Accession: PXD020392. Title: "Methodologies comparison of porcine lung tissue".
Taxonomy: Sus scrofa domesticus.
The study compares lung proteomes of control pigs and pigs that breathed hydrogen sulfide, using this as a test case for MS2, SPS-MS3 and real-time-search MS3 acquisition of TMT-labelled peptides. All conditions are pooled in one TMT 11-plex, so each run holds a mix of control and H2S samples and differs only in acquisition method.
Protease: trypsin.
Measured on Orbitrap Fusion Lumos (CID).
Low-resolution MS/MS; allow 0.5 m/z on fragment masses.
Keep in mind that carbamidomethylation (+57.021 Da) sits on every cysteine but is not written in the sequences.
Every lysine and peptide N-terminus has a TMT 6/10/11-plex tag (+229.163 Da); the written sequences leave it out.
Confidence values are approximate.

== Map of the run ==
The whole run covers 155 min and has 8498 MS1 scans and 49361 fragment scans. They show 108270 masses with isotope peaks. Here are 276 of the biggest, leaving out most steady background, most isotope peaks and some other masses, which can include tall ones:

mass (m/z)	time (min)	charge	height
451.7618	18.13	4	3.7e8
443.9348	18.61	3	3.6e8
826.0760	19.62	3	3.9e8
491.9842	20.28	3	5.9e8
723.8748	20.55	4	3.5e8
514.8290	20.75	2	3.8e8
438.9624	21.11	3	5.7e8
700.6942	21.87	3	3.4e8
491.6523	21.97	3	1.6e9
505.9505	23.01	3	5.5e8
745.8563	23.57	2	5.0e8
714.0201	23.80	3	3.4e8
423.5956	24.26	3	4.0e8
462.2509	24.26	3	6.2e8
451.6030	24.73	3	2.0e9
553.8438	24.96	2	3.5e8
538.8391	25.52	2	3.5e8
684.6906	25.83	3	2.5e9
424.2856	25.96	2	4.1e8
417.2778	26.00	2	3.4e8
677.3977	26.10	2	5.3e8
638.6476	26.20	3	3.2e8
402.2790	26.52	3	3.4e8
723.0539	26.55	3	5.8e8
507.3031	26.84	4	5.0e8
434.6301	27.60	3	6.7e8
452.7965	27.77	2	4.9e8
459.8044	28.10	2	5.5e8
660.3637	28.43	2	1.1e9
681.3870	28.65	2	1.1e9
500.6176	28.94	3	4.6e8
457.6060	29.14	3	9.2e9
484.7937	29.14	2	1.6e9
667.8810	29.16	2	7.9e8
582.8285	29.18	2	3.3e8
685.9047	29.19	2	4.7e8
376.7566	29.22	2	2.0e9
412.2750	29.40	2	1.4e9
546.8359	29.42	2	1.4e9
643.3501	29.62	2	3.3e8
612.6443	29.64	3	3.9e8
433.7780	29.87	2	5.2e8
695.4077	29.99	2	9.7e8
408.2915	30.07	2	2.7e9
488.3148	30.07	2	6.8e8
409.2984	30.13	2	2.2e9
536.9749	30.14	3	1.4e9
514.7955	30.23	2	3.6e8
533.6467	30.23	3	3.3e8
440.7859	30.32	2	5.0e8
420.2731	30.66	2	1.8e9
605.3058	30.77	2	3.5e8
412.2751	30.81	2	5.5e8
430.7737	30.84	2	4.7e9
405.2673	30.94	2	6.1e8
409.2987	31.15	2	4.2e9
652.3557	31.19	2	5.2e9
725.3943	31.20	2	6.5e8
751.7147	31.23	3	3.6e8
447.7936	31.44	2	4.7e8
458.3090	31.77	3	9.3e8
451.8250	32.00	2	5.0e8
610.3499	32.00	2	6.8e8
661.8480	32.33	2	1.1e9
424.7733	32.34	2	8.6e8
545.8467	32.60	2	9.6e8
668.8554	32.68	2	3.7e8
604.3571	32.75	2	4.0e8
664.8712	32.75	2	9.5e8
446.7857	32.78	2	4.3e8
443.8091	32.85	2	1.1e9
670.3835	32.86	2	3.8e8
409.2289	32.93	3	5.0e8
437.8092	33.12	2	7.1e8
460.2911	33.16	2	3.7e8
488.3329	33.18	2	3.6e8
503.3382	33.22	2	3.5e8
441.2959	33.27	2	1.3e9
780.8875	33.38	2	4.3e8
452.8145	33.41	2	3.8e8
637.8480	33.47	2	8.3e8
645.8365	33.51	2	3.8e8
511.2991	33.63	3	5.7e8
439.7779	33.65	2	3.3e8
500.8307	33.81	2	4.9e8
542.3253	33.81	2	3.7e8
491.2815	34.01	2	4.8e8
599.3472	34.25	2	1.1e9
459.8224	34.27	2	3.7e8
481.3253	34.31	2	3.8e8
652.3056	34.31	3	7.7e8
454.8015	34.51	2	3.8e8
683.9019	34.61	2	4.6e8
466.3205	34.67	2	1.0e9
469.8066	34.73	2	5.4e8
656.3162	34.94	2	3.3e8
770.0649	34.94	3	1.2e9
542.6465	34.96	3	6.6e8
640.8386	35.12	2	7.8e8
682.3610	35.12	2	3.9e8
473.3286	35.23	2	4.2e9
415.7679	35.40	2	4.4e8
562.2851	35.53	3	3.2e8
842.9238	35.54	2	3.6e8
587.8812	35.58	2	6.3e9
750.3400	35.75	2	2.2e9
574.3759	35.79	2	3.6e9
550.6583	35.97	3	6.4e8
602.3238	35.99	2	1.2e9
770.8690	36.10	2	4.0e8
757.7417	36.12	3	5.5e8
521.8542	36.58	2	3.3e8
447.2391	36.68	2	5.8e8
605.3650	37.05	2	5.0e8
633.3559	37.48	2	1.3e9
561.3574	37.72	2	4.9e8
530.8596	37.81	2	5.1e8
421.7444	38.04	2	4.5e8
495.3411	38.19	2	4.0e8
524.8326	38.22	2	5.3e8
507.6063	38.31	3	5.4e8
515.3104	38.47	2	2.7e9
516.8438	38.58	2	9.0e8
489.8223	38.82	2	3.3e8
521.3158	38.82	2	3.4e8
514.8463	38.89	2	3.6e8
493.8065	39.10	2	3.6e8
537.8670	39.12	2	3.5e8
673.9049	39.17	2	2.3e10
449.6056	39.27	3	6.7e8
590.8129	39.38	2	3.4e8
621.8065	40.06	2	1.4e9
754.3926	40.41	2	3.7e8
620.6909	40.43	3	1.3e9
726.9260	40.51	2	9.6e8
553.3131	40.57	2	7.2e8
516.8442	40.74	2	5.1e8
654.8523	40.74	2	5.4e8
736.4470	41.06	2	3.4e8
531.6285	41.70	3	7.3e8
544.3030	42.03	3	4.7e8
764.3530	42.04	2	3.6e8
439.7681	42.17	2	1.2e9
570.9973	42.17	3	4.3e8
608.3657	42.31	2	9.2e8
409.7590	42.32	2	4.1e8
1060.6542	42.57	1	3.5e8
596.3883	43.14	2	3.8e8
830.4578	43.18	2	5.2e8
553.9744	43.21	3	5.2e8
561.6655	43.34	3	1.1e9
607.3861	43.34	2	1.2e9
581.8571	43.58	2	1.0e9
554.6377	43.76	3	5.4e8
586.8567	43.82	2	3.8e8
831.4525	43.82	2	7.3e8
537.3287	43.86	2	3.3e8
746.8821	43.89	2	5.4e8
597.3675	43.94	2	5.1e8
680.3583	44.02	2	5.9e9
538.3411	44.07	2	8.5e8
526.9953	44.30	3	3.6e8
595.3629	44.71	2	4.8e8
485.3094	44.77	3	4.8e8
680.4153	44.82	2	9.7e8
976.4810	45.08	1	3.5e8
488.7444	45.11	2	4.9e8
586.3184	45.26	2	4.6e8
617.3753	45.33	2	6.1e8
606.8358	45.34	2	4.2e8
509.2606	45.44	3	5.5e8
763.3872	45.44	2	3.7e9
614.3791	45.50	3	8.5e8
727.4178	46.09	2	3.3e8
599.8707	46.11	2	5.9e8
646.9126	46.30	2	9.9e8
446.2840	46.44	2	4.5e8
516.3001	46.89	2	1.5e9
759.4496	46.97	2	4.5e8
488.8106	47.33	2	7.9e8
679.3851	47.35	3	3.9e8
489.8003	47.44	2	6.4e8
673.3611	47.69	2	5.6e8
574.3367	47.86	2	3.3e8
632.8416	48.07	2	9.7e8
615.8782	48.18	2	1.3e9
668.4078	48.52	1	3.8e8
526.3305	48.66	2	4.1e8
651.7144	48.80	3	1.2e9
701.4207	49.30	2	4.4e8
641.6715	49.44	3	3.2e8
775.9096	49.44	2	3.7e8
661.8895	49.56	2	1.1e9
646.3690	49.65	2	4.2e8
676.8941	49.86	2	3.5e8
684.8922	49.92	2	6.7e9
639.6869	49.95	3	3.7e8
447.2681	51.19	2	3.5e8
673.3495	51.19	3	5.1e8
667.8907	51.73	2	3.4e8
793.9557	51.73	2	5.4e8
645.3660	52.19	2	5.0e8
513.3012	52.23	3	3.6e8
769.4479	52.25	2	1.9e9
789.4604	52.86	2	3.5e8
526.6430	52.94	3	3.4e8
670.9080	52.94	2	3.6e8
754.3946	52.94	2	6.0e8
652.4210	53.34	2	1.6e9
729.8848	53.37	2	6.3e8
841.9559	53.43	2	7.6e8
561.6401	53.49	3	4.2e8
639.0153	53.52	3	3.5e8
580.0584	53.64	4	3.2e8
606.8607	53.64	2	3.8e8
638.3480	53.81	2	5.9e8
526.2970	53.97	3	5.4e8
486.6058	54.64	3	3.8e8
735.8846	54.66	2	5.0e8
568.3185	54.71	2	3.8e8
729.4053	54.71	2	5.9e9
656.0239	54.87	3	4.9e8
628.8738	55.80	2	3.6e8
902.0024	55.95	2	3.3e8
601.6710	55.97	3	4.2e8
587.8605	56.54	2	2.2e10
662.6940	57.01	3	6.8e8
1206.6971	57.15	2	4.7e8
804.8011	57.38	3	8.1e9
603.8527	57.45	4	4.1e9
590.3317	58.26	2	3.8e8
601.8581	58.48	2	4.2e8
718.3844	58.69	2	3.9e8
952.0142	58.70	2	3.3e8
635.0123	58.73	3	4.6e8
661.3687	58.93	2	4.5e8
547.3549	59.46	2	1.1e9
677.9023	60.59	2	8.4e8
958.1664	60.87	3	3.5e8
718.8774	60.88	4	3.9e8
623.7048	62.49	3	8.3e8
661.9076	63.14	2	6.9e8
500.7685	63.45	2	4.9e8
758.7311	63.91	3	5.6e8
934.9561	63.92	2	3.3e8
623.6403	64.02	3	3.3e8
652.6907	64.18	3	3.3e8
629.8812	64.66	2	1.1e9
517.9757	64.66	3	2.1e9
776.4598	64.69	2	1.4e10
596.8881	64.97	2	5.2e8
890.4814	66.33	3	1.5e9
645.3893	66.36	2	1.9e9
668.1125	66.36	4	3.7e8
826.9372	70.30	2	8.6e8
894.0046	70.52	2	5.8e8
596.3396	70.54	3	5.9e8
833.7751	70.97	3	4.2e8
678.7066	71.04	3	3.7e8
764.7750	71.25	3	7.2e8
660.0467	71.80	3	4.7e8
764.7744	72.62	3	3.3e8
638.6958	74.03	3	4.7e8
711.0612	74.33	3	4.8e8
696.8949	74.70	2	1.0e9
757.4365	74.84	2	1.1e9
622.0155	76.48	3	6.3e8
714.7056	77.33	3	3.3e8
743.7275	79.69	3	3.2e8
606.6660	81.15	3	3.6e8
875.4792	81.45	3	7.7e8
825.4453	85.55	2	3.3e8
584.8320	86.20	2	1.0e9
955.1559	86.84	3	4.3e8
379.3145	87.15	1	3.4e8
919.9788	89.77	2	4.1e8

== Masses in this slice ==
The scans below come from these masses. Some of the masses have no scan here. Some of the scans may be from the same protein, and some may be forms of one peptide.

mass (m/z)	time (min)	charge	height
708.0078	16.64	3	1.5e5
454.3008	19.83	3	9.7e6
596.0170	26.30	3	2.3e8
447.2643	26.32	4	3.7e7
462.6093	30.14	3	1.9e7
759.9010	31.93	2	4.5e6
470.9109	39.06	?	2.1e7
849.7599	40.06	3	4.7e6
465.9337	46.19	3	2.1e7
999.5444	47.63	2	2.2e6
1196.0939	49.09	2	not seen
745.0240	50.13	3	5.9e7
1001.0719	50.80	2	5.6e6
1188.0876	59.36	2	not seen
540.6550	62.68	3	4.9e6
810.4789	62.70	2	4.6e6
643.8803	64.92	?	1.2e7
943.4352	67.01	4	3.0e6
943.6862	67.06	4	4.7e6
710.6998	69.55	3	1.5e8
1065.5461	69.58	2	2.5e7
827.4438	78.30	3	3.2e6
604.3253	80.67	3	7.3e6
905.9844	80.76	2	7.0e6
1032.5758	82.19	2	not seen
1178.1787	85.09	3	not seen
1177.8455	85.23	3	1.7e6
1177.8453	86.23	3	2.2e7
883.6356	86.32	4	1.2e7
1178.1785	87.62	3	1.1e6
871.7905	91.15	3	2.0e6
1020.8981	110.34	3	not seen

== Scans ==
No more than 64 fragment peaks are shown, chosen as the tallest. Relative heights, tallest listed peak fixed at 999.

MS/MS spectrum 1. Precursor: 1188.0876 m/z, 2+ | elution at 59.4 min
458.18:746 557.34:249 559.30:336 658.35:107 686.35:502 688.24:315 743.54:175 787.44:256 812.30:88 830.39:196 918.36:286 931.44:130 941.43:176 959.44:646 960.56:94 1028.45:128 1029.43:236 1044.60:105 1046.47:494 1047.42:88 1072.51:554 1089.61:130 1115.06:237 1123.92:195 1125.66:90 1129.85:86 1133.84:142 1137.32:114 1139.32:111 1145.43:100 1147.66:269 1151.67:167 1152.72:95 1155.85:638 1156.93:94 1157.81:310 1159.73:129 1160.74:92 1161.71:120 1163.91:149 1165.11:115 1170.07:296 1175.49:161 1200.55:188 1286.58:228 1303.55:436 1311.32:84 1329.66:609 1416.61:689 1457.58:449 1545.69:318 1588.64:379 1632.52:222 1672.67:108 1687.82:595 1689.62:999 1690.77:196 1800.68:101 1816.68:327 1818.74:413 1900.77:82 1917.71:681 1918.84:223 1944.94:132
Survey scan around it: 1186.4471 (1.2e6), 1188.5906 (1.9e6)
Identified fragments: 458.18 (b2), 557.34 (b3), 559.30 (y4), 658.35 (a4), 686.35 (b4), 688.24 (y5), 743.54 (b5), 787.44 (y6), 812.30 (b6-H2O), 830.39 (b6), 918.36 (y7), 931.44 (a7), 941.43 (b7-H2O), 959.44 (b7), 960.56 (b7 iso1), 1028.45 (y8-H2O), 1029.43 (y8-NH3), 1044.60 (a8), 1046.47 (y8), 1047.42 (y8 iso1), 1072.51 (b8), 1175.49 (y9), 1200.55 (b9), 1286.58 (y10-NH3), 1303.55 (y10), 1329.66 (b10), 1416.61 (y11), 1457.58 (b11), 1545.69 (y12), 1588.64 (b12), 1672.67 (y14-NH3), 1687.82 (b13), 1689.62 (y14), 1690.77 (y14 iso1), 1800.68 (y15-H2O), 1816.68 (b14), 1818.74 (y15), 1900.77 (y16-NH3), 1917.71 (y16), 1918.84 (y16 iso1), 1944.94 (b15)
Top candidate: LDVEGSELQEQMVEQQQR
Reliability: 0.99

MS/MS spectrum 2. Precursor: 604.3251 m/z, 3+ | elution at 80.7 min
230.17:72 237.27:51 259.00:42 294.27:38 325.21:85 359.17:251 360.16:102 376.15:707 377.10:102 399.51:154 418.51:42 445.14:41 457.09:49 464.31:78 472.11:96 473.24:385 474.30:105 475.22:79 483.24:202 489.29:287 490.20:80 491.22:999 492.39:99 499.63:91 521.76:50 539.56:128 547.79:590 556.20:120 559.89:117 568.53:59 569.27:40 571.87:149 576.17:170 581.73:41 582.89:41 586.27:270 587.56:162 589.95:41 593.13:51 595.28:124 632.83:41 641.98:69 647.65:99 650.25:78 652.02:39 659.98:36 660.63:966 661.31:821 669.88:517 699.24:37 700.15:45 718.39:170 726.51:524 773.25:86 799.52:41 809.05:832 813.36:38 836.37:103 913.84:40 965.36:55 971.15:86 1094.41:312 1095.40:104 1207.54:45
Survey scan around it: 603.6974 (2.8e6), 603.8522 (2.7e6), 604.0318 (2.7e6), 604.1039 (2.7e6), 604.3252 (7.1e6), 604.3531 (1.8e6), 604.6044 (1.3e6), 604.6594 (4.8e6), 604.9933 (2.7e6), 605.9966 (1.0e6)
Identified fragments: 359.17 (y1-NH3 or y4++), 376.15 (y1), 377.10 (y1 iso1), 473.24 (y2-H2O), 474.30 (y2-H2O iso1), 483.24 (b6++), 491.22 (y2), 492.39 (y2 iso1), 547.79 (b7++), 586.27 (y3-H2O), 595.28 (b8-H2O++), 650.25 (b4), 660.63 (b9++), 718.39 (b10++), 836.37 (b5), 965.36 (b6), 1094.41 (b7), 1095.40 (b7 iso1), 1207.54 (b8)
Top candidate: AEGYWEELLDK
Reliability: 0.99

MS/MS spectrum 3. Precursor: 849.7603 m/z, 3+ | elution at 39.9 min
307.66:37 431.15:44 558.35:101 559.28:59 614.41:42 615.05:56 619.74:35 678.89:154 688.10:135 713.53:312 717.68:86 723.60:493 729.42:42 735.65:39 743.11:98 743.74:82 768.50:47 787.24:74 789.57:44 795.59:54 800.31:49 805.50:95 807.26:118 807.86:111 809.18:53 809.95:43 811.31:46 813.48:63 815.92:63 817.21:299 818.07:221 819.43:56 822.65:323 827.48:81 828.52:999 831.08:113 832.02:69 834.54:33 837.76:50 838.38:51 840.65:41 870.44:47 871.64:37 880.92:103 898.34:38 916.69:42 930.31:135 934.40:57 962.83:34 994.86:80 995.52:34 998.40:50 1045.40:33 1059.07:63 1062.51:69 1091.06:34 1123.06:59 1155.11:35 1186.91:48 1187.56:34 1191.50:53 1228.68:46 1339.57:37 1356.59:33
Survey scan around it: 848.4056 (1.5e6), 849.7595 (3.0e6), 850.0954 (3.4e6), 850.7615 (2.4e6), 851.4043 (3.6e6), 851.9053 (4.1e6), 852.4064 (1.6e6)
Identified fragments: 307.66 (b3++), 431.15 (y3), 558.35 (b8++), 614.41 (b3), 615.05 (b9++), 678.89 (b10++), 688.10 (y5), 713.53 (b4), 743.11 (b11++), 787.24 (y6), 807.26 (b12++), 880.92 (b13++), 930.31 (b14++), 934.40 (y7), 994.86 (b15++), 1045.40 (y8-NH3), 1059.07 (b16++), 1062.51 (y8), 1123.06 (b17++), 1191.50 (y9), 1228.68 (b9), 1356.59 (b10)
Top candidate: RLDVEGSELQEQM(+15.99)VEQQQR
Reliability: 0.99

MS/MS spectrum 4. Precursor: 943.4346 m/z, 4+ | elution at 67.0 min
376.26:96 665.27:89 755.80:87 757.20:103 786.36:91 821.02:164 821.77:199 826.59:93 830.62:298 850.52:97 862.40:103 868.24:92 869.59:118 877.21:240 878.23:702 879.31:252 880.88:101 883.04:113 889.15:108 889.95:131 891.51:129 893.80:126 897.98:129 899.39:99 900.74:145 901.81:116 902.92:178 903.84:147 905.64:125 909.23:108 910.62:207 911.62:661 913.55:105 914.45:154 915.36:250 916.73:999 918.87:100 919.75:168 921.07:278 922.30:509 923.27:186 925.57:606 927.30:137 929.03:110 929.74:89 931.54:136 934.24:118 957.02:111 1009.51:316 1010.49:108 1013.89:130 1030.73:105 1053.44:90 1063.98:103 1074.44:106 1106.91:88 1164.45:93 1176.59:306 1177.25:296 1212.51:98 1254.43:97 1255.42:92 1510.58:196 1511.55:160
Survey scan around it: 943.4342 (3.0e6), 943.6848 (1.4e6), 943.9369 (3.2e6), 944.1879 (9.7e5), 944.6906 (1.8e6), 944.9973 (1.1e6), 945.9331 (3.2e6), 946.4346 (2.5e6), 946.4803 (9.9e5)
Identified fragments: 915.36 (b7), 1009.51 (b17++), 1164.45 (y12)
Top candidate: LEEGVASDEEAAEEEAEPGSGPPPPEPDGSPAAVPQ
Reliability: 0.60

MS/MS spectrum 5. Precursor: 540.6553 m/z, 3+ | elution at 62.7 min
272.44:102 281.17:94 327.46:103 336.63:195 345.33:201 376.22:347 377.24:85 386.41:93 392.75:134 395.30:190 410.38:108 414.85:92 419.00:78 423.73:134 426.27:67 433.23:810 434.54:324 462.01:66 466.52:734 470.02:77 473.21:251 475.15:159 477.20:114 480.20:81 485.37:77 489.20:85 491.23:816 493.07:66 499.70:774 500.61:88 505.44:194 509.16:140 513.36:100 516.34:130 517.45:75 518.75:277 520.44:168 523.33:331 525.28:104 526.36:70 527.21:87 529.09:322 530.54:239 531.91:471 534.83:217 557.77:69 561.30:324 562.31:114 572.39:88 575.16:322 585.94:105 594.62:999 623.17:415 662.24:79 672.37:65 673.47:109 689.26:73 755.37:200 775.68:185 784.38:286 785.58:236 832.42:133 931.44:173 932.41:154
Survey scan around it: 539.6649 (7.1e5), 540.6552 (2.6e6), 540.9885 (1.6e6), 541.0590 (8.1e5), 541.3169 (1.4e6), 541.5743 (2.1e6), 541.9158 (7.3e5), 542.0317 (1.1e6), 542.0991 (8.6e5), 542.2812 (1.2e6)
Identified fragments: 281.17 (y3++), 345.33 (y4++), 376.22 (y1), 377.24 (y1 iso1), 392.75 (b6++), 419.00 (y5++), 433.23 (y2), 466.52 (b7++), 530.54 (b8++), 534.83 (precursor-H2O+++), 561.30 (y3), 562.31 (y3 iso1), 594.62 (b9++), 623.17 (b10++), 672.37 (y4-NH3), 689.26 (y4), 784.38 (b6), 931.44 (b7)
Top candidate: LGVVDAFQQGK
Reliability: 0.99

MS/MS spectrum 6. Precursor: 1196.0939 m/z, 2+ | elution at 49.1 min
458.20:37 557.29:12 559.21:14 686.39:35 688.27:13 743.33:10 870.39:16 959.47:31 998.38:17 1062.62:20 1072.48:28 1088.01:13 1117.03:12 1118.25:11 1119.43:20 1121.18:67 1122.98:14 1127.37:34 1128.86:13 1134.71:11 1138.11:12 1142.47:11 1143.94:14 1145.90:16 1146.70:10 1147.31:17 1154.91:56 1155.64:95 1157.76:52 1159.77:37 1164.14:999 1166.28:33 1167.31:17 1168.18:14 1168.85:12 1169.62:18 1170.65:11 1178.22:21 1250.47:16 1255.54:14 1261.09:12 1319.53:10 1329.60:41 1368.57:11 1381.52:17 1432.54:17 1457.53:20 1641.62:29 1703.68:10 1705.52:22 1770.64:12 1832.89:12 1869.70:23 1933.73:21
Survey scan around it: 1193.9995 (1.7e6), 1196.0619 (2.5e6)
Compared with scan 1, the neutral mass is about 16.01 Da heavier. Shared peaks include that scan's b2, b4, b7, b8 and b10. Moved by the same mass: scan 1's y8 to 1062.62, y14 to 1705.52, y16 to 1933.73.
Identified fragments: 458.20 (b2), 686.39 (b4), 959.47 (b7), 1062.62 (y8), 1072.48 (b8), 1329.60 (b10), 1705.52 (y14), 1933.73 (y16)
Top candidate: LDVEGSELQEQM(+15.99)VEQQQR
Reliability: 0.80

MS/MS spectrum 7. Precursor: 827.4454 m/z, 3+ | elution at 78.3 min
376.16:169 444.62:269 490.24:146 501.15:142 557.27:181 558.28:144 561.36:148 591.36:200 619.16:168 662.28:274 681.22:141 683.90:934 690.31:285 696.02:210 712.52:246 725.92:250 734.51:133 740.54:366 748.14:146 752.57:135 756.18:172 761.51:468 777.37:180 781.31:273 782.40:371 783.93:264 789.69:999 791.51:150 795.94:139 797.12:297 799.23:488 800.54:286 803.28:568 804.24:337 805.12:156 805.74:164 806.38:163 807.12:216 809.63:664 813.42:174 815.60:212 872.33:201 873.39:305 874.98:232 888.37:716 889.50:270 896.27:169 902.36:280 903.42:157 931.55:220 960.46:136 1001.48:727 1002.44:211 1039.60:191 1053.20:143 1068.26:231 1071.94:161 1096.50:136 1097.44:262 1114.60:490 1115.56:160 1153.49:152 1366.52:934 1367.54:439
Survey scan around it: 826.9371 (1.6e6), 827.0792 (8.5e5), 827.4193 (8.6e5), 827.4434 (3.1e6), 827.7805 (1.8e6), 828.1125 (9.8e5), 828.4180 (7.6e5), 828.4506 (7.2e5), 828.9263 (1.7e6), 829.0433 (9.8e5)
Identified fragments: 619.16 (y5), 662.28 (a4), 683.90 (y12++), 690.31 (b4), 712.52 (b11-H2O++), 740.54 (y13++), 789.69 (b12++), 797.12 (y14++), 803.28 (y7), 804.24 (y7 iso1), 874.98 (b14++), 888.37 (b6), 889.50 (b6 iso1), 902.36 (y8), 903.42 (y8 iso1), 931.55 (b15++), 1001.48 (b7), 1002.44 (b7 iso1), 1039.60 (b17++), 1096.50 (b8-H2O), 1114.60 (b8), 1115.56 (b8 iso1), 1153.49 (b19++), 1366.52 (y12), 1367.54 (y12 iso1)
Top candidate: ELSMVVLLPDDHVALSEVER
Reliability: 0.99

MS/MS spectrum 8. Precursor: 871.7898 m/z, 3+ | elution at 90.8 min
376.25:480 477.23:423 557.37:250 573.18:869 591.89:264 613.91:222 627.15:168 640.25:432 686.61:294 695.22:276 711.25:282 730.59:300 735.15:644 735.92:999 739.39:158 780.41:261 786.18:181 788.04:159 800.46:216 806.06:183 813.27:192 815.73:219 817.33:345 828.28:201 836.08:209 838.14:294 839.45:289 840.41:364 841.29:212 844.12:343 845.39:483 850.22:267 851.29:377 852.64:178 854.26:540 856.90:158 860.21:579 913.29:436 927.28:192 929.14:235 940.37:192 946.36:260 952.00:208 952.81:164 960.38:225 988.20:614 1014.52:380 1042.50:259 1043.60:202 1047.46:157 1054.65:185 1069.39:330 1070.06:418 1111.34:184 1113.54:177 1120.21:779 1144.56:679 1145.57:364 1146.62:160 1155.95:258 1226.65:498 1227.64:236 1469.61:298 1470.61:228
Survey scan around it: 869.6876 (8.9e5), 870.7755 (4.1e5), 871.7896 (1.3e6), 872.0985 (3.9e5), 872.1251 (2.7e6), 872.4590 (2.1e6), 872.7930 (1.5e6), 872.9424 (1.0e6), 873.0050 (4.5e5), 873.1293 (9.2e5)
Identified fragments: 591.89 (b9++), 695.22 (y5), 735.15 (b12++), 839.45 (b5), 851.29 (y7), 940.37 (b6), 960.38 (b17++), 988.20 (y19++), 1047.46 (y9), 1069.39 (y20++), 1144.56 (y10), 1145.57 (y10 iso1), 1155.95 (b20++), 1469.61 (b12), 1470.61 (b12 iso1)
Top candidate: VFYSITGQGADTPPVGVFMIER
Reliability: 0.90

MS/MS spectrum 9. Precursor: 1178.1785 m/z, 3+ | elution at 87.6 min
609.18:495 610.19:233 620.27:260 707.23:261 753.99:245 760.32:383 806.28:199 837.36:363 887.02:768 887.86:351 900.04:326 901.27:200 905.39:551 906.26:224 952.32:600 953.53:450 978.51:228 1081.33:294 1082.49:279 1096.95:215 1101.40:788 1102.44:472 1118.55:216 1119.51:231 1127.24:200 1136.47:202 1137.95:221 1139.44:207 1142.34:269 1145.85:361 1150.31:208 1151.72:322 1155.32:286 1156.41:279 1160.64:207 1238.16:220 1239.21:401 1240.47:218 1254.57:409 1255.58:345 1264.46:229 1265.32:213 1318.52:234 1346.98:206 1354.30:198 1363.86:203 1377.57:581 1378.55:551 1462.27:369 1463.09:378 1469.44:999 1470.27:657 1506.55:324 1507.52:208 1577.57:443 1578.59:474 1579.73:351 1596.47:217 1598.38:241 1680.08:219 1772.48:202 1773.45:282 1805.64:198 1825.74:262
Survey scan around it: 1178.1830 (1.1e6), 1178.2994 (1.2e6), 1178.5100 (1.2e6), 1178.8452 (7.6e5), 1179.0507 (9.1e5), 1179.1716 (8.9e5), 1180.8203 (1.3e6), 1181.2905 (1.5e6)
Identified fragments: 609.18 (y5), 610.19 (y5 iso1), 620.27 (y11++), 707.23 (b4), 753.99 (b11++), 806.28 (b5), 837.36 (y7), 905.39 (b6), 906.26 (b6 iso1), 952.32 (y8), 1081.33 (y9), 1137.95 (b18-H2O++), 1150.31 (y10-H2O), 1264.46 (b9), 1265.32 (b9 iso1), 1354.30 (y12), 1363.86 (y24++), 1377.57 (b10), 1378.55 (b10 iso1), 1462.27 (b24++), 1506.55 (b11), 1507.52 (b11 iso1), 1577.57 (b12 or b26++), 1805.64 (b14)
Top candidate: ADYQVVDDEIEADLEENDASEDDIDDGFR at M+1
Reliability: 0.80
Other contenders: ADYQVVDDEIEADLEEN(+0.98)DASEDDIDDGFR, probability 0.10

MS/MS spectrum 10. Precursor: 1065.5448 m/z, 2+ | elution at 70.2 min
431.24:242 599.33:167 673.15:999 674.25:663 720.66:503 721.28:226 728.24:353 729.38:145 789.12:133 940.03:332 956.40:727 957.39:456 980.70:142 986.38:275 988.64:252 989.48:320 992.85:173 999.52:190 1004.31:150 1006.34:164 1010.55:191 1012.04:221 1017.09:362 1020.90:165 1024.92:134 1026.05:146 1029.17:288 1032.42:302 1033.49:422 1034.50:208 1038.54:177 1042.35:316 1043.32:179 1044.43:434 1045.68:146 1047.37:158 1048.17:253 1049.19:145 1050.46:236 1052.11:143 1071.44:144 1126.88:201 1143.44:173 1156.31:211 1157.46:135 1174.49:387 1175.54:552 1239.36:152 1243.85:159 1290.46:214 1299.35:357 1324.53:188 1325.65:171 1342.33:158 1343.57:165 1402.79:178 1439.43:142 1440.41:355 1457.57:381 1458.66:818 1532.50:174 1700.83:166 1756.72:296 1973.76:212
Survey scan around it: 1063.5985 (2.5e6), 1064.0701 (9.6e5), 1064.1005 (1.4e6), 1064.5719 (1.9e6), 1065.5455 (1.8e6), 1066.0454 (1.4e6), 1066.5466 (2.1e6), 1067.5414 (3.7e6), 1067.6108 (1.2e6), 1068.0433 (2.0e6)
Identified fragments: 431.24 (y3), 599.33 (b3), 673.15 (y5), 728.24 (b4), 729.38 (b4 iso1), 956.40 (b6), 957.39 (b6 iso1), 988.64 (y8), 1071.44 (b7), 1174.49 (y10), 1324.53 (b10-H2O), 1402.79 (y12), 1457.57 (b11)
Top candidate: LQQELDDATVDLEQQR
Reliability: 0.99

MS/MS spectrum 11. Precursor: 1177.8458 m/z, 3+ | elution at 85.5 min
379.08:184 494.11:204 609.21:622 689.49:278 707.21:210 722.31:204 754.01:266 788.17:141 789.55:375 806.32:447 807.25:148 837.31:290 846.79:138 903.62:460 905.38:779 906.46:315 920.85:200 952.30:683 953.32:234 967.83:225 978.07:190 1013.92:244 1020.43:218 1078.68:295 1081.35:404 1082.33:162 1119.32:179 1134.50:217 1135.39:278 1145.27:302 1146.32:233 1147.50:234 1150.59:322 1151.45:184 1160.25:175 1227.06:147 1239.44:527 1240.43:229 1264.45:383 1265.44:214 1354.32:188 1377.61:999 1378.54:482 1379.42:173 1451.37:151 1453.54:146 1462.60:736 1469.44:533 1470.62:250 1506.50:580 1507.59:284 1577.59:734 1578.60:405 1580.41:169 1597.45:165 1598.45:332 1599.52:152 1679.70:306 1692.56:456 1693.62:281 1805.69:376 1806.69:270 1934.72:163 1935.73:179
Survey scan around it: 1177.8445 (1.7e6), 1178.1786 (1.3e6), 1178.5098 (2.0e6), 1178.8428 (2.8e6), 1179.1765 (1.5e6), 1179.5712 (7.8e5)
Identified fragments: 379.08 (y3), 494.11 (y4), 609.21 (y5), 689.49 (b10++), 707.21 (b4), 722.31 (y6), 754.01 (b11++), 806.32 (b5), 807.25 (b5 iso1), 837.31 (y7), 846.79 (b13++), 903.62 (b14++), 905.38 (b6), 906.46 (b6 iso1), 920.85 (y16++), 952.30 (y8), 953.32 (y8 iso1), 967.83 (b15++), 978.07 (y17++), 1020.43 (b7), 1081.35 (y9), 1082.33 (y9 iso1), 1134.50 (y20++), 1135.39 (b8), 1147.50 (b18++), 1239.44 (y11), 1240.43 (y11 iso1), 1264.45 (b9), 1265.44 (b9 iso1), 1377.61 (b10), 1378.54 (b10 iso1), 1451.37 (y13-NH3), 1453.54 (b24-H2O++ or b24-NH3++), 1462.60 (b24++), 1506.50 (b11), 1507.59 (b11 iso1), 1577.59 (b12 or b26++), 1597.45 (y14), 1679.70 (b28++), 1692.56 (b13), 1693.62 (b13 iso1), 1805.69 (b14), 1806.69 (b14 iso1), 1934.72 (b15), 1935.73 (b15 iso1)
Top candidate: ADYQVVDDEIEADLEENDASEDDIDDGFR
Reliability: 0.99

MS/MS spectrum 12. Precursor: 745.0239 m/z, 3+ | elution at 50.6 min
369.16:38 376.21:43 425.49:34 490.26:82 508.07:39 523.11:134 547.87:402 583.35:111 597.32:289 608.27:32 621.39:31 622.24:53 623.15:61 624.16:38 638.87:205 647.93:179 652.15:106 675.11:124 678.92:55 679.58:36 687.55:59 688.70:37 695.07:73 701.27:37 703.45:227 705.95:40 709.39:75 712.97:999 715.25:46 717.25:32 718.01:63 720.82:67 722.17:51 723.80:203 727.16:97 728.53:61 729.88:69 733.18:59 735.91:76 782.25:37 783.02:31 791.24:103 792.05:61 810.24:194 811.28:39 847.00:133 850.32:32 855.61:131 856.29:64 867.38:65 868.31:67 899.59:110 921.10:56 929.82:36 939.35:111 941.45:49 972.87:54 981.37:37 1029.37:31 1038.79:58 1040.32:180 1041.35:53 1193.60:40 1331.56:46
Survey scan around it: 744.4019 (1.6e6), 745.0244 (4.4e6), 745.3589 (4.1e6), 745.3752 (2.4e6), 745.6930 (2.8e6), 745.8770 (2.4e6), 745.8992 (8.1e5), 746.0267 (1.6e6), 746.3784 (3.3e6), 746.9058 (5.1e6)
Identified fragments: 369.16 (b4++), 490.26 (b6++), 523.11 (y4), 547.87 (b7++), 597.32 (b8++), 608.27 (b3), 638.87 (b9-H2O++), 647.93 (b9++), 652.15 (y5), 703.45 (b10-H2O++), 722.17 (y6-NH3), 791.24 (b12++), 810.24 (y7), 811.28 (y7 iso1), 847.00 (b13-H2O++), 850.32 (b5), 855.61 (b13++), 899.59 (b14++), 939.35 (y8), 972.87 (b15++), 1040.32 (y9), 1041.35 (y9 iso1), 1193.60 (b8)
Top candidate: LQHELEDVTEASESM(+15.99)NR
Reliability: 0.99

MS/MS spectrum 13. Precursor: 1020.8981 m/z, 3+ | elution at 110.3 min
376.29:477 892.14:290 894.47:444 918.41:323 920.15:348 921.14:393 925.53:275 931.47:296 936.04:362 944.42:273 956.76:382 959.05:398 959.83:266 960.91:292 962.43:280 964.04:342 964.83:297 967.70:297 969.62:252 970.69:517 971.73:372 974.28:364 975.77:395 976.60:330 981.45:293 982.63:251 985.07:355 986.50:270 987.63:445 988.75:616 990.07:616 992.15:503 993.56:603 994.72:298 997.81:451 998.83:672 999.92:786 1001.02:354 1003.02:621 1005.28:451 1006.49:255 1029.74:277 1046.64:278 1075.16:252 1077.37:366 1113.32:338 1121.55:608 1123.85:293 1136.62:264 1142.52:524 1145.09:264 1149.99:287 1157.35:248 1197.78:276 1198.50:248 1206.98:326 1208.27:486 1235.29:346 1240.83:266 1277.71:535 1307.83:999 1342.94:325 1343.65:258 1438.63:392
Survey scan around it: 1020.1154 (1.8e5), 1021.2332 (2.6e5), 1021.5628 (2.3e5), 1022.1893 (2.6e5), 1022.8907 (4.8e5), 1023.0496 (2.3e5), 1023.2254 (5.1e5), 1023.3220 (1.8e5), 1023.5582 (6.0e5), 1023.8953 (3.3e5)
Identified fragments: 376.29 (y1), 892.14 (b14++), 894.47 (b6), 962.43 (y16++), 1077.37 (b18++), 1121.55 (y8), 1136.62 (b8), 1277.71 (y10), 1342.94 (b23++)
Top candidate: LDASYDLELLLGHLGVVDAFQQGK at M+1
Reliability: 0.30

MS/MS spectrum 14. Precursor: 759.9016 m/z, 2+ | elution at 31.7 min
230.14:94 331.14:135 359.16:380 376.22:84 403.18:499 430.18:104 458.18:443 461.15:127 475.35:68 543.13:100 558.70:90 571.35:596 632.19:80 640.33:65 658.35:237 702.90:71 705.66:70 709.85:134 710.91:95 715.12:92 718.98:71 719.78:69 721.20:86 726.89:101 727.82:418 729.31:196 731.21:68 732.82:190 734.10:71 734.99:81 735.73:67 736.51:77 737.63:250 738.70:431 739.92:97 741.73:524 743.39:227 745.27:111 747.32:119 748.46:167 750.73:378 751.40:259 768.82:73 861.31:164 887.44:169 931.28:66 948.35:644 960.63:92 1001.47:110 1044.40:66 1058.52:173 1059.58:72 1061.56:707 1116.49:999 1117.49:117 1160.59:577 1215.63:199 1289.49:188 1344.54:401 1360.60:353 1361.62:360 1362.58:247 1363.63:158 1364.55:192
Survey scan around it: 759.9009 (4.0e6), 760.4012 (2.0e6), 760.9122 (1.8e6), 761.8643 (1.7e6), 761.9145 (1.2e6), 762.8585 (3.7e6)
Identified fragments: 331.14 (a1), 359.16 (b1), 403.18 (y3), 430.18 (a2), 458.18 (b2), 571.35 (b3), 632.19 (y5), 640.33 (b4-H2O), 658.35 (b4), 750.73 (precursor-H2O++), 861.31 (y7), 887.44 (b6), 931.28 (y8-NH3), 948.35 (y8), 1001.47 (b7), 1044.40 (y9-NH3), 1061.56 (y9), 1116.49 (b8), 1117.49 (b8 iso1), 1160.59 (y10), 1215.63 (b9), 1344.54 (b10)
Top candidate: EVISTQNDVER
Reliability: 0.99

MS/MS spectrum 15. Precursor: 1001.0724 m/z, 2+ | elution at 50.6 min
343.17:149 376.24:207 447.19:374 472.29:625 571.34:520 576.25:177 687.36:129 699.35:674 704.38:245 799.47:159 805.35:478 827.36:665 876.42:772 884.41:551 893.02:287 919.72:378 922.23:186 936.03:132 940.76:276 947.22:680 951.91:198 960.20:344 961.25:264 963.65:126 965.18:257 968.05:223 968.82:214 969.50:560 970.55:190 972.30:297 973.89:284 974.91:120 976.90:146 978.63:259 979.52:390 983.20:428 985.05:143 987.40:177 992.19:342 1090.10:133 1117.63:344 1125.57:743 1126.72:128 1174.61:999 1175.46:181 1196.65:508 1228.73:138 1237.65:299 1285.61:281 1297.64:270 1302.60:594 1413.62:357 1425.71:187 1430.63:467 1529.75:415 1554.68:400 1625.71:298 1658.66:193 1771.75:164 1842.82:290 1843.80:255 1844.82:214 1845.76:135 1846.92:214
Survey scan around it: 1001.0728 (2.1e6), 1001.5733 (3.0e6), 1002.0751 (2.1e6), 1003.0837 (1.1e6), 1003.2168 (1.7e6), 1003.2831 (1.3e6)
Identified fragments: 343.17 (b1), 376.24 (y1), 447.19 (y2), 472.29 (b2), 571.34 (b3), 576.25 (y3), 687.36 (y4-NH3), 699.35 (b4), 704.38 (y4), 799.47 (a5), 805.35 (y5), 827.36 (b5), 876.42 (y6), 884.41 (b6), 979.52 (b7-H2O), 987.40 (y7-NH3), 992.19 (precursor-H2O++), 1117.63 (y8), 1125.57 (b8), 1126.72 (b8 iso1), 1174.61 (y9), 1175.46 (y9 iso1), 1196.65 (b9), 1285.61 (y10-NH3), 1297.64 (b10), 1302.60 (y10), 1425.71 (b11), 1430.63 (y11), 1529.75 (y12), 1554.68 (b12), 1625.71 (b13)
Top candidate: LEVQQGLQATQEAK
Reliability: 0.99

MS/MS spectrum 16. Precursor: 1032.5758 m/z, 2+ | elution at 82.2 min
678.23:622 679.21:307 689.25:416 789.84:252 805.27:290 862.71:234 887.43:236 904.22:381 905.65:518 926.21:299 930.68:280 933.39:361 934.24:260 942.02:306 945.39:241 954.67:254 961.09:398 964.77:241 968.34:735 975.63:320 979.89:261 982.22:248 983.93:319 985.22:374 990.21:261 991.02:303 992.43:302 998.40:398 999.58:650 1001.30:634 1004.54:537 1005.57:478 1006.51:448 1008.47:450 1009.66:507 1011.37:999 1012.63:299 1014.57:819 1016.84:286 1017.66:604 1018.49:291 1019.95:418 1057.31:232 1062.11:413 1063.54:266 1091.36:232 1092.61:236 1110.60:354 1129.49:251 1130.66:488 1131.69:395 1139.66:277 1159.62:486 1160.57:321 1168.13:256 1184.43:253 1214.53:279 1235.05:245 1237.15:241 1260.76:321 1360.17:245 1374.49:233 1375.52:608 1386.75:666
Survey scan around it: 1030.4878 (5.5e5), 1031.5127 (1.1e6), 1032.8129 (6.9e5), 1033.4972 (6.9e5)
Identified fragments: 678.23 (b4), 679.21 (b4 iso1), 689.25 (y4), 933.39 (y6), 934.24 (y6 iso1), 1017.66 (b7), 1018.49 (b7 iso1), 1130.66 (b8), 1131.69 (b8 iso1), 1159.62 (y8), 1160.57 (y8 iso1), 1374.49 (b10)
Top candidate: FGEDLLLLEDQNAK at M+1
Reliability: 0.40

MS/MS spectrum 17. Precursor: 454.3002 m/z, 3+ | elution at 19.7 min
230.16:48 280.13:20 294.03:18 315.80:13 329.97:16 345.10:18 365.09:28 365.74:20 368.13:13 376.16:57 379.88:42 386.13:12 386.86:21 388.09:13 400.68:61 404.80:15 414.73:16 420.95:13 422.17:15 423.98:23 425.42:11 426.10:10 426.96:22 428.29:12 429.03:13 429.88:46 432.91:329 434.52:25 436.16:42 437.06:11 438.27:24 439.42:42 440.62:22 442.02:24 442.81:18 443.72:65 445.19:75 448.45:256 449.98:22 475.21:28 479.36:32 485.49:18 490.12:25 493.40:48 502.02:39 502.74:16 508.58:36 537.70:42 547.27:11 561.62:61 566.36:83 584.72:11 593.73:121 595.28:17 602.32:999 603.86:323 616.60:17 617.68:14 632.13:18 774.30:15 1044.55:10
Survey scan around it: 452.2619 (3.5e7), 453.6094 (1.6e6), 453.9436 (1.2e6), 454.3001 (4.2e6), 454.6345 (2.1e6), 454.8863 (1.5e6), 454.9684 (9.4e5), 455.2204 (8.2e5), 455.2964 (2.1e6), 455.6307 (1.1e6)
Identified fragments: 365.09 (b3++), 376.16 (y1), 400.68 (b4++), 432.91 (y2), 436.16 (b5++), 448.45 (precursor-H2O+++), 490.12 (y3), 493.40 (b7++)
Top candidate: KAAAAGGK
Reliability: 0.99

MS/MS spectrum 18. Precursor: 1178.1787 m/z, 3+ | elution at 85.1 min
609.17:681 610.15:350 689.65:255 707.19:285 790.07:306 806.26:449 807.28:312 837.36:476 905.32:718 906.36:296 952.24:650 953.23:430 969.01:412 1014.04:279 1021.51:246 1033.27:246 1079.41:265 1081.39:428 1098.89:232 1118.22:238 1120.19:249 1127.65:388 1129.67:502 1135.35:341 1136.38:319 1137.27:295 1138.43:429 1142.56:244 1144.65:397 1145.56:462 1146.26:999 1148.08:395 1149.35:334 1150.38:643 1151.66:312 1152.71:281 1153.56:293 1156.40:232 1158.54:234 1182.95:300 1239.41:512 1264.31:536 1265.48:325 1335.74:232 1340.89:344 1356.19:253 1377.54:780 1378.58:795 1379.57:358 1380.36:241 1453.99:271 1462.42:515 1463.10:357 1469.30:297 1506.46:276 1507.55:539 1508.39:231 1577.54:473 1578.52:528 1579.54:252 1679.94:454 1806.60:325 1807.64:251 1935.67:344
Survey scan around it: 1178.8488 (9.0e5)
Identified fragments: 609.17 (y5), 610.15 (y5 iso1), 837.36 (y7), 952.24 (y8), 953.23 (y8 iso1), 1021.51 (b7), 1033.27 (b16++), 1081.39 (y9), 1138.43 (b18-H2O++), 1182.95 (b19++), 1239.41 (y11), 1378.58 (b10), 1379.57 (b10 iso1), 1453.99 (b24-H2O++ or b24-NH3++), 1462.42 (b24++), 1507.55 (b11), 1508.39 (b11 iso1), 1577.54 (b26++), 1578.52 (b12), 1579.54 (b12 iso1), 1679.94 (b28++), 1806.60 (b14), 1807.64 (b14 iso1), 1935.67 (b15)
Top candidate: ADYQ(+0.98)VVDDEIEADLEENDASEDDIDDGFR
Reliability: 0.30
Other contenders: ADYQVVDDEIEADLEENDASEDDIDDGFR at M+1, probability 0.20

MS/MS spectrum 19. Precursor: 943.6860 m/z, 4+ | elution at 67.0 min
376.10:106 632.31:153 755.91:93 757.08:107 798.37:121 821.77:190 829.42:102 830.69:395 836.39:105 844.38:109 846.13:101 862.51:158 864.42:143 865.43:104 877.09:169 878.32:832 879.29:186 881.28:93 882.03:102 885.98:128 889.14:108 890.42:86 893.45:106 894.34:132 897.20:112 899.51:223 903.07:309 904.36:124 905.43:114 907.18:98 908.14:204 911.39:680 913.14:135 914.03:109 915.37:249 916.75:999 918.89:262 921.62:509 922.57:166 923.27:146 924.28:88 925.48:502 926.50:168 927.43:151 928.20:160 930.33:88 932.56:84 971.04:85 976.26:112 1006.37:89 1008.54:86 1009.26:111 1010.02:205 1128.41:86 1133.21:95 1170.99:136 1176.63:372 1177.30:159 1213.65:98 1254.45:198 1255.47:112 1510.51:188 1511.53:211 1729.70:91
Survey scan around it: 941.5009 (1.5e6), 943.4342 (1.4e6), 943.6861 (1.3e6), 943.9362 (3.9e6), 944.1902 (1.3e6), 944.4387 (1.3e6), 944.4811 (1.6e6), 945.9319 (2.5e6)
Identified fragments: 915.37 (b7)
Top candidate: LEEGVASDEEAAEEEAEPGSGPPPPEPDGSPAAVPQ at M+1
Reliability: 0.45
Other contenders: CLPFFNDRPWRRATAESASECLPCDCNGR, probability 0.10

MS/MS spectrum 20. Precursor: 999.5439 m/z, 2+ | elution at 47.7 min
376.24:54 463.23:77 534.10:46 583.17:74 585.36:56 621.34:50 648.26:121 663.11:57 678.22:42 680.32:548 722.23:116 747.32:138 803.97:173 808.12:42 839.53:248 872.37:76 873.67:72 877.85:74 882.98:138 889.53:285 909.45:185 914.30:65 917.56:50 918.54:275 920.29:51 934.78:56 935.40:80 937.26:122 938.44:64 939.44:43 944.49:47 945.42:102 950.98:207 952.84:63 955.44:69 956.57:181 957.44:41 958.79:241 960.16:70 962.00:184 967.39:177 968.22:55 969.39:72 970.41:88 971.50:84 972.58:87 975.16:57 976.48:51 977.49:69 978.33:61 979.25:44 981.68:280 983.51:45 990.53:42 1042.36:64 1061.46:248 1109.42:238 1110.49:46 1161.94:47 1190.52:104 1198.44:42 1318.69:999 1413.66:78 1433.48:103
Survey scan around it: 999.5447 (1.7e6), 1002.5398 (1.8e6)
Identified fragments: 585.36 (b3), 803.97 (b13++), 839.53 (b14++), 882.98 (b15++), 918.54 (b16++), 945.42 (y11), 956.57 (b6), 957.44 (b6 iso1), 962.00 (b17++), 990.53 (precursor-H2O++), 1413.66 (y15)
Top candidate: ILESQRPPASNAIASASG
Reliability: 0.99

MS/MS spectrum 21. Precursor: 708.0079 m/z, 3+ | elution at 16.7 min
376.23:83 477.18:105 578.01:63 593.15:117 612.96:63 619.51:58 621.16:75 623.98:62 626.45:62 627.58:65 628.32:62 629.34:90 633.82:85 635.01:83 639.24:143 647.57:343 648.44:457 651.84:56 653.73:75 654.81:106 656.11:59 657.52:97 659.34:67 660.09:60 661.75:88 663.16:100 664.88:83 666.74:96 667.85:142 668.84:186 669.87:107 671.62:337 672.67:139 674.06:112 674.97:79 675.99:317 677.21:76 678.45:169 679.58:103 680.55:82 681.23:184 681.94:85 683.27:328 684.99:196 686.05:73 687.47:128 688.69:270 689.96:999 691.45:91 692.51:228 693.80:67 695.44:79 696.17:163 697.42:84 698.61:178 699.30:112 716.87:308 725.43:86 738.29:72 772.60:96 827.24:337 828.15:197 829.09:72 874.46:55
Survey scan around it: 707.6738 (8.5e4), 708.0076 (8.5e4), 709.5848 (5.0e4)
Identified fragments: none
Top candidate: unknown

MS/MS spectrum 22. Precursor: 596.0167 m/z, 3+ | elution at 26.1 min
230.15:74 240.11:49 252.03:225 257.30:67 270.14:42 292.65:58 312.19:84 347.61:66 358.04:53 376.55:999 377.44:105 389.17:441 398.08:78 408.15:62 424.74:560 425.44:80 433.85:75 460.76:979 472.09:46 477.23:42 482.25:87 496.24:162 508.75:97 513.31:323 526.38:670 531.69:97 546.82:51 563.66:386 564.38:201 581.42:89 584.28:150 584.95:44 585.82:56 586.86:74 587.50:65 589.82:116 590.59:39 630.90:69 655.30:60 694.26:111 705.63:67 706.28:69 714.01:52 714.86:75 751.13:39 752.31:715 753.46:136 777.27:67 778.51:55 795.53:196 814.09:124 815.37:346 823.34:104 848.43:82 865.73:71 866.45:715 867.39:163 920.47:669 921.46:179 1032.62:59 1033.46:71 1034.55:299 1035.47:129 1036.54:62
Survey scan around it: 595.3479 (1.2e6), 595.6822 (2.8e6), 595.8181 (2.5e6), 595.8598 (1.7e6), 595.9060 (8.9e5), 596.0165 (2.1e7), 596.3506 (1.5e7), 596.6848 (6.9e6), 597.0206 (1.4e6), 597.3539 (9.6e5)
Identified fragments: 257.30 (y2++), 292.65 (y3++), 312.19 (b5++), 376.55 (y1 or y5++), 424.74 (b8-H2O++), 433.85 (b8++), 460.76 (y7++), 482.25 (b9++), 496.24 (y8++ or y2-NH3), 508.75 (b10-H2O++), 513.31 (y2), 526.38 (b4), 546.82 (y9++), 584.28 (y3), 630.90 (y11++), 655.30 (y4), 694.26 (b6), 714.86 (y13++), 752.31 (y5), 753.46 (y5 iso1), 795.53 (b7), 823.34 (y6), 848.43 (b8-H2O), 866.45 (b8), 867.39 (b8 iso1), 920.47 (y7), 921.46 (y7 iso1), 1034.55 (b10), 1035.47 (b10 iso1)
Top candidate: GAPAPATAPAPAAHK
Reliability: 0.99

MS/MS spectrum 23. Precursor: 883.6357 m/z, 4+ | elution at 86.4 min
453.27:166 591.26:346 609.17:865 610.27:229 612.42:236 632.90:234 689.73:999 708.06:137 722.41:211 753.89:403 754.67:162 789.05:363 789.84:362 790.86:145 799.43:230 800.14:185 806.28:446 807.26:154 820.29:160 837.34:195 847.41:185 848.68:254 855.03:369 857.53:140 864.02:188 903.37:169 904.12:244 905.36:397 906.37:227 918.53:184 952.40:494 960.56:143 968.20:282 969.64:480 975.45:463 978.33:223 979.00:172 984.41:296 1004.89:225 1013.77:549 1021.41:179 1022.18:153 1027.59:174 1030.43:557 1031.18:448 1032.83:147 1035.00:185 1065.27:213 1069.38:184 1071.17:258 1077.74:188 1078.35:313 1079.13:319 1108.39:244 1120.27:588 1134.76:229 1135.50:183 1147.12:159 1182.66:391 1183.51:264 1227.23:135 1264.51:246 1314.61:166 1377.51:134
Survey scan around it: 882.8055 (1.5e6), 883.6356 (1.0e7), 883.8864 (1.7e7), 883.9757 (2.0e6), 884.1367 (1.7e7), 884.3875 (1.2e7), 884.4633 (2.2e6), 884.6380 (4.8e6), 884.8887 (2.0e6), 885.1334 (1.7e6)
Same neutral mass as scan 11, at another charge. Recurring here: scan 11's b15++, b18++, y5, y6, y7, y8, y17++ and y20++.
Identified fragments: 609.17 (y5), 610.27 (y5 iso1), 722.41 (y6), 799.43 (y14++), 806.28 (b5), 807.26 (b5 iso1), 820.29 (y7-NH3), 837.34 (y7), 864.02 (y15++), 903.37 (b14++), 905.36 (b6), 906.37 (b6 iso1), 952.40 (y8), 968.20 (b15++), 978.33 (y17++), 1013.77 (y18++), 1032.83 (b16++), 1078.35 (y19++), 1134.76 (y20++), 1135.50 (b8), 1147.12 (b18++), 1182.66 (b19++), 1264.51 (b9), 1377.51 (b10)
Top candidate: ADYQVVDDEIEADLEENDASEDDIDDGFR
Reliability: 0.90

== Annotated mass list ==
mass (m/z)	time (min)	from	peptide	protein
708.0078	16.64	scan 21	unknown	-
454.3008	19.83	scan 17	KAAAAGGK	H1-10
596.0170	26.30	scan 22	GAPAPATAPAPAAHK	H1-10
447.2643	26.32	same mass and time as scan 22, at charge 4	GAPAPATAPAPAAHK	H1-10
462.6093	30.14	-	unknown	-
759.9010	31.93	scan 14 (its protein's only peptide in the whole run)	EVISTQNDVER	PHF2 (rests on one peptide)
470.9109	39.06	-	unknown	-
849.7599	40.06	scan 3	RLDVEGSELQEQM(+15.99)VEQQQR	Myosin-9 (A0A480TAH1)
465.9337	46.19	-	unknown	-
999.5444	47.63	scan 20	ILESQRPPASNAIASASG	PLVAP
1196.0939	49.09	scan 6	LDVEGSELQEQM(+15.99)VEQQQR (uncertain)	Myosin-9 (A0A480TAH1), if the peptide is right
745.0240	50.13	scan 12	LQHELEDVTEASESM(+15.99)NR	Myosin-9 (A0A480TAH1)
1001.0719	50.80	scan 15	LEVQQGLQATQEAK	PLVAP
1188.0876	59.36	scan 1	LDVEGSELQEQMVEQQQR	Myosin-9 (A0A480TAH1)
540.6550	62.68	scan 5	LGVVDAFQQGK	Serpin family B member 9 (A0A8D1A0S4)
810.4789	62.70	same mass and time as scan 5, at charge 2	LGVVDAFQQGK	Serpin family B member 9 (A0A8D1A0S4)
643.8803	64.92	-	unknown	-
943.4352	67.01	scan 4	LEEGVASDEEAAEEEAEPGSGPPPPEPDGSPAAVPQ (uncertain)	Myosin-9 (A0A480TAH1), if the peptide is right
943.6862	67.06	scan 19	LEEGVASDEEAAEEEAEPGSGPPPPEPDGSPAAVPQ at M+1 (only a guess)	Myosin-9 (A0A480TAH1), if the peptide is right
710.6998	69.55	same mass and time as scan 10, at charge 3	LQQELDDATVDLEQQR	Myosin-9 (A0A480TAH1)
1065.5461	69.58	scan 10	LQQELDDATVDLEQQR	Myosin-9 (A0A480TAH1)
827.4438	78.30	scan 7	ELSMVVLLPDDHVALSEVER	Serpin family B member 9 (A0A8D1A0S4)
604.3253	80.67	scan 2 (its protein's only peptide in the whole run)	AEGYWEELLDK	FBXO6 (rests on one peptide)
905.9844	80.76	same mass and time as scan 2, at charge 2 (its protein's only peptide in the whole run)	AEGYWEELLDK	FBXO6 (rests on one peptide)
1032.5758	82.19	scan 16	FGEDLLLLEDQNAK at M+1 (only a guess)	Myosin-9 (A0A480TAH1), if the peptide is right
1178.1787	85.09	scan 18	ADYQ(+0.98)VVDDEIEADLEENDASEDDIDDGFR (only a guess)	Calpain-2 catalytic subunit (A0A8D1V4E1), if the peptide is right
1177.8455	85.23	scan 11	ADYQVVDDEIEADLEENDASEDDIDDGFR	Calpain-2 catalytic subunit (A0A8D1V4E1)
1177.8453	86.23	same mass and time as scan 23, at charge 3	ADYQVVDDEIEADLEENDASEDDIDDGFR	Calpain-2 catalytic subunit (A0A8D1V4E1)
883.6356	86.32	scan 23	ADYQVVDDEIEADLEENDASEDDIDDGFR	Calpain-2 catalytic subunit (A0A8D1V4E1)
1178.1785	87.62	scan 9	ADYQVVDDEIEADLEENDASEDDIDDGFR at M+1 (uncertain)	Calpain-2 catalytic subunit (A0A8D1V4E1)
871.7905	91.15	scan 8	VFYSITGQGADTPPVGVFMIER	CDH1
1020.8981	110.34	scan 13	LDASYDLELLLGHLGVVDAFQQGK at M+1 (only a guess)	Serpin family B member 9 (A0A8D1A0S4), if the peptide is right

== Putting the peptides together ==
- Scans 1, 3, 10 and 12: 4 peptides of Myosin-9 (A0A480TAH1). These scans cover residues 1052-1070, 1418-1433 and 1896-1912 of its 1974 residues. Scans 4, 6, 16 and 19 may belong here too.
- Scans 5 and 7: 2 peptides of Serpin family B member 9 (A0A8D1A0S4). These scans cover residues 345-364 and 407-417 of its 495 residues. Scan 13 may belong here too.
- Scans 15 and 20: 2 peptides of Plasmalemma vesicle associated protein (PLVAP, A0A4X1UHU0). These scans cover residues 309-322 and 424-441 of its 441 residues.
- Scans 17 and 22: 2 peptides of H1.10 linker histone (H1-10, A0A4X1TWR8). These scans cover residues 129-143 and 189-196 of its 214 residues.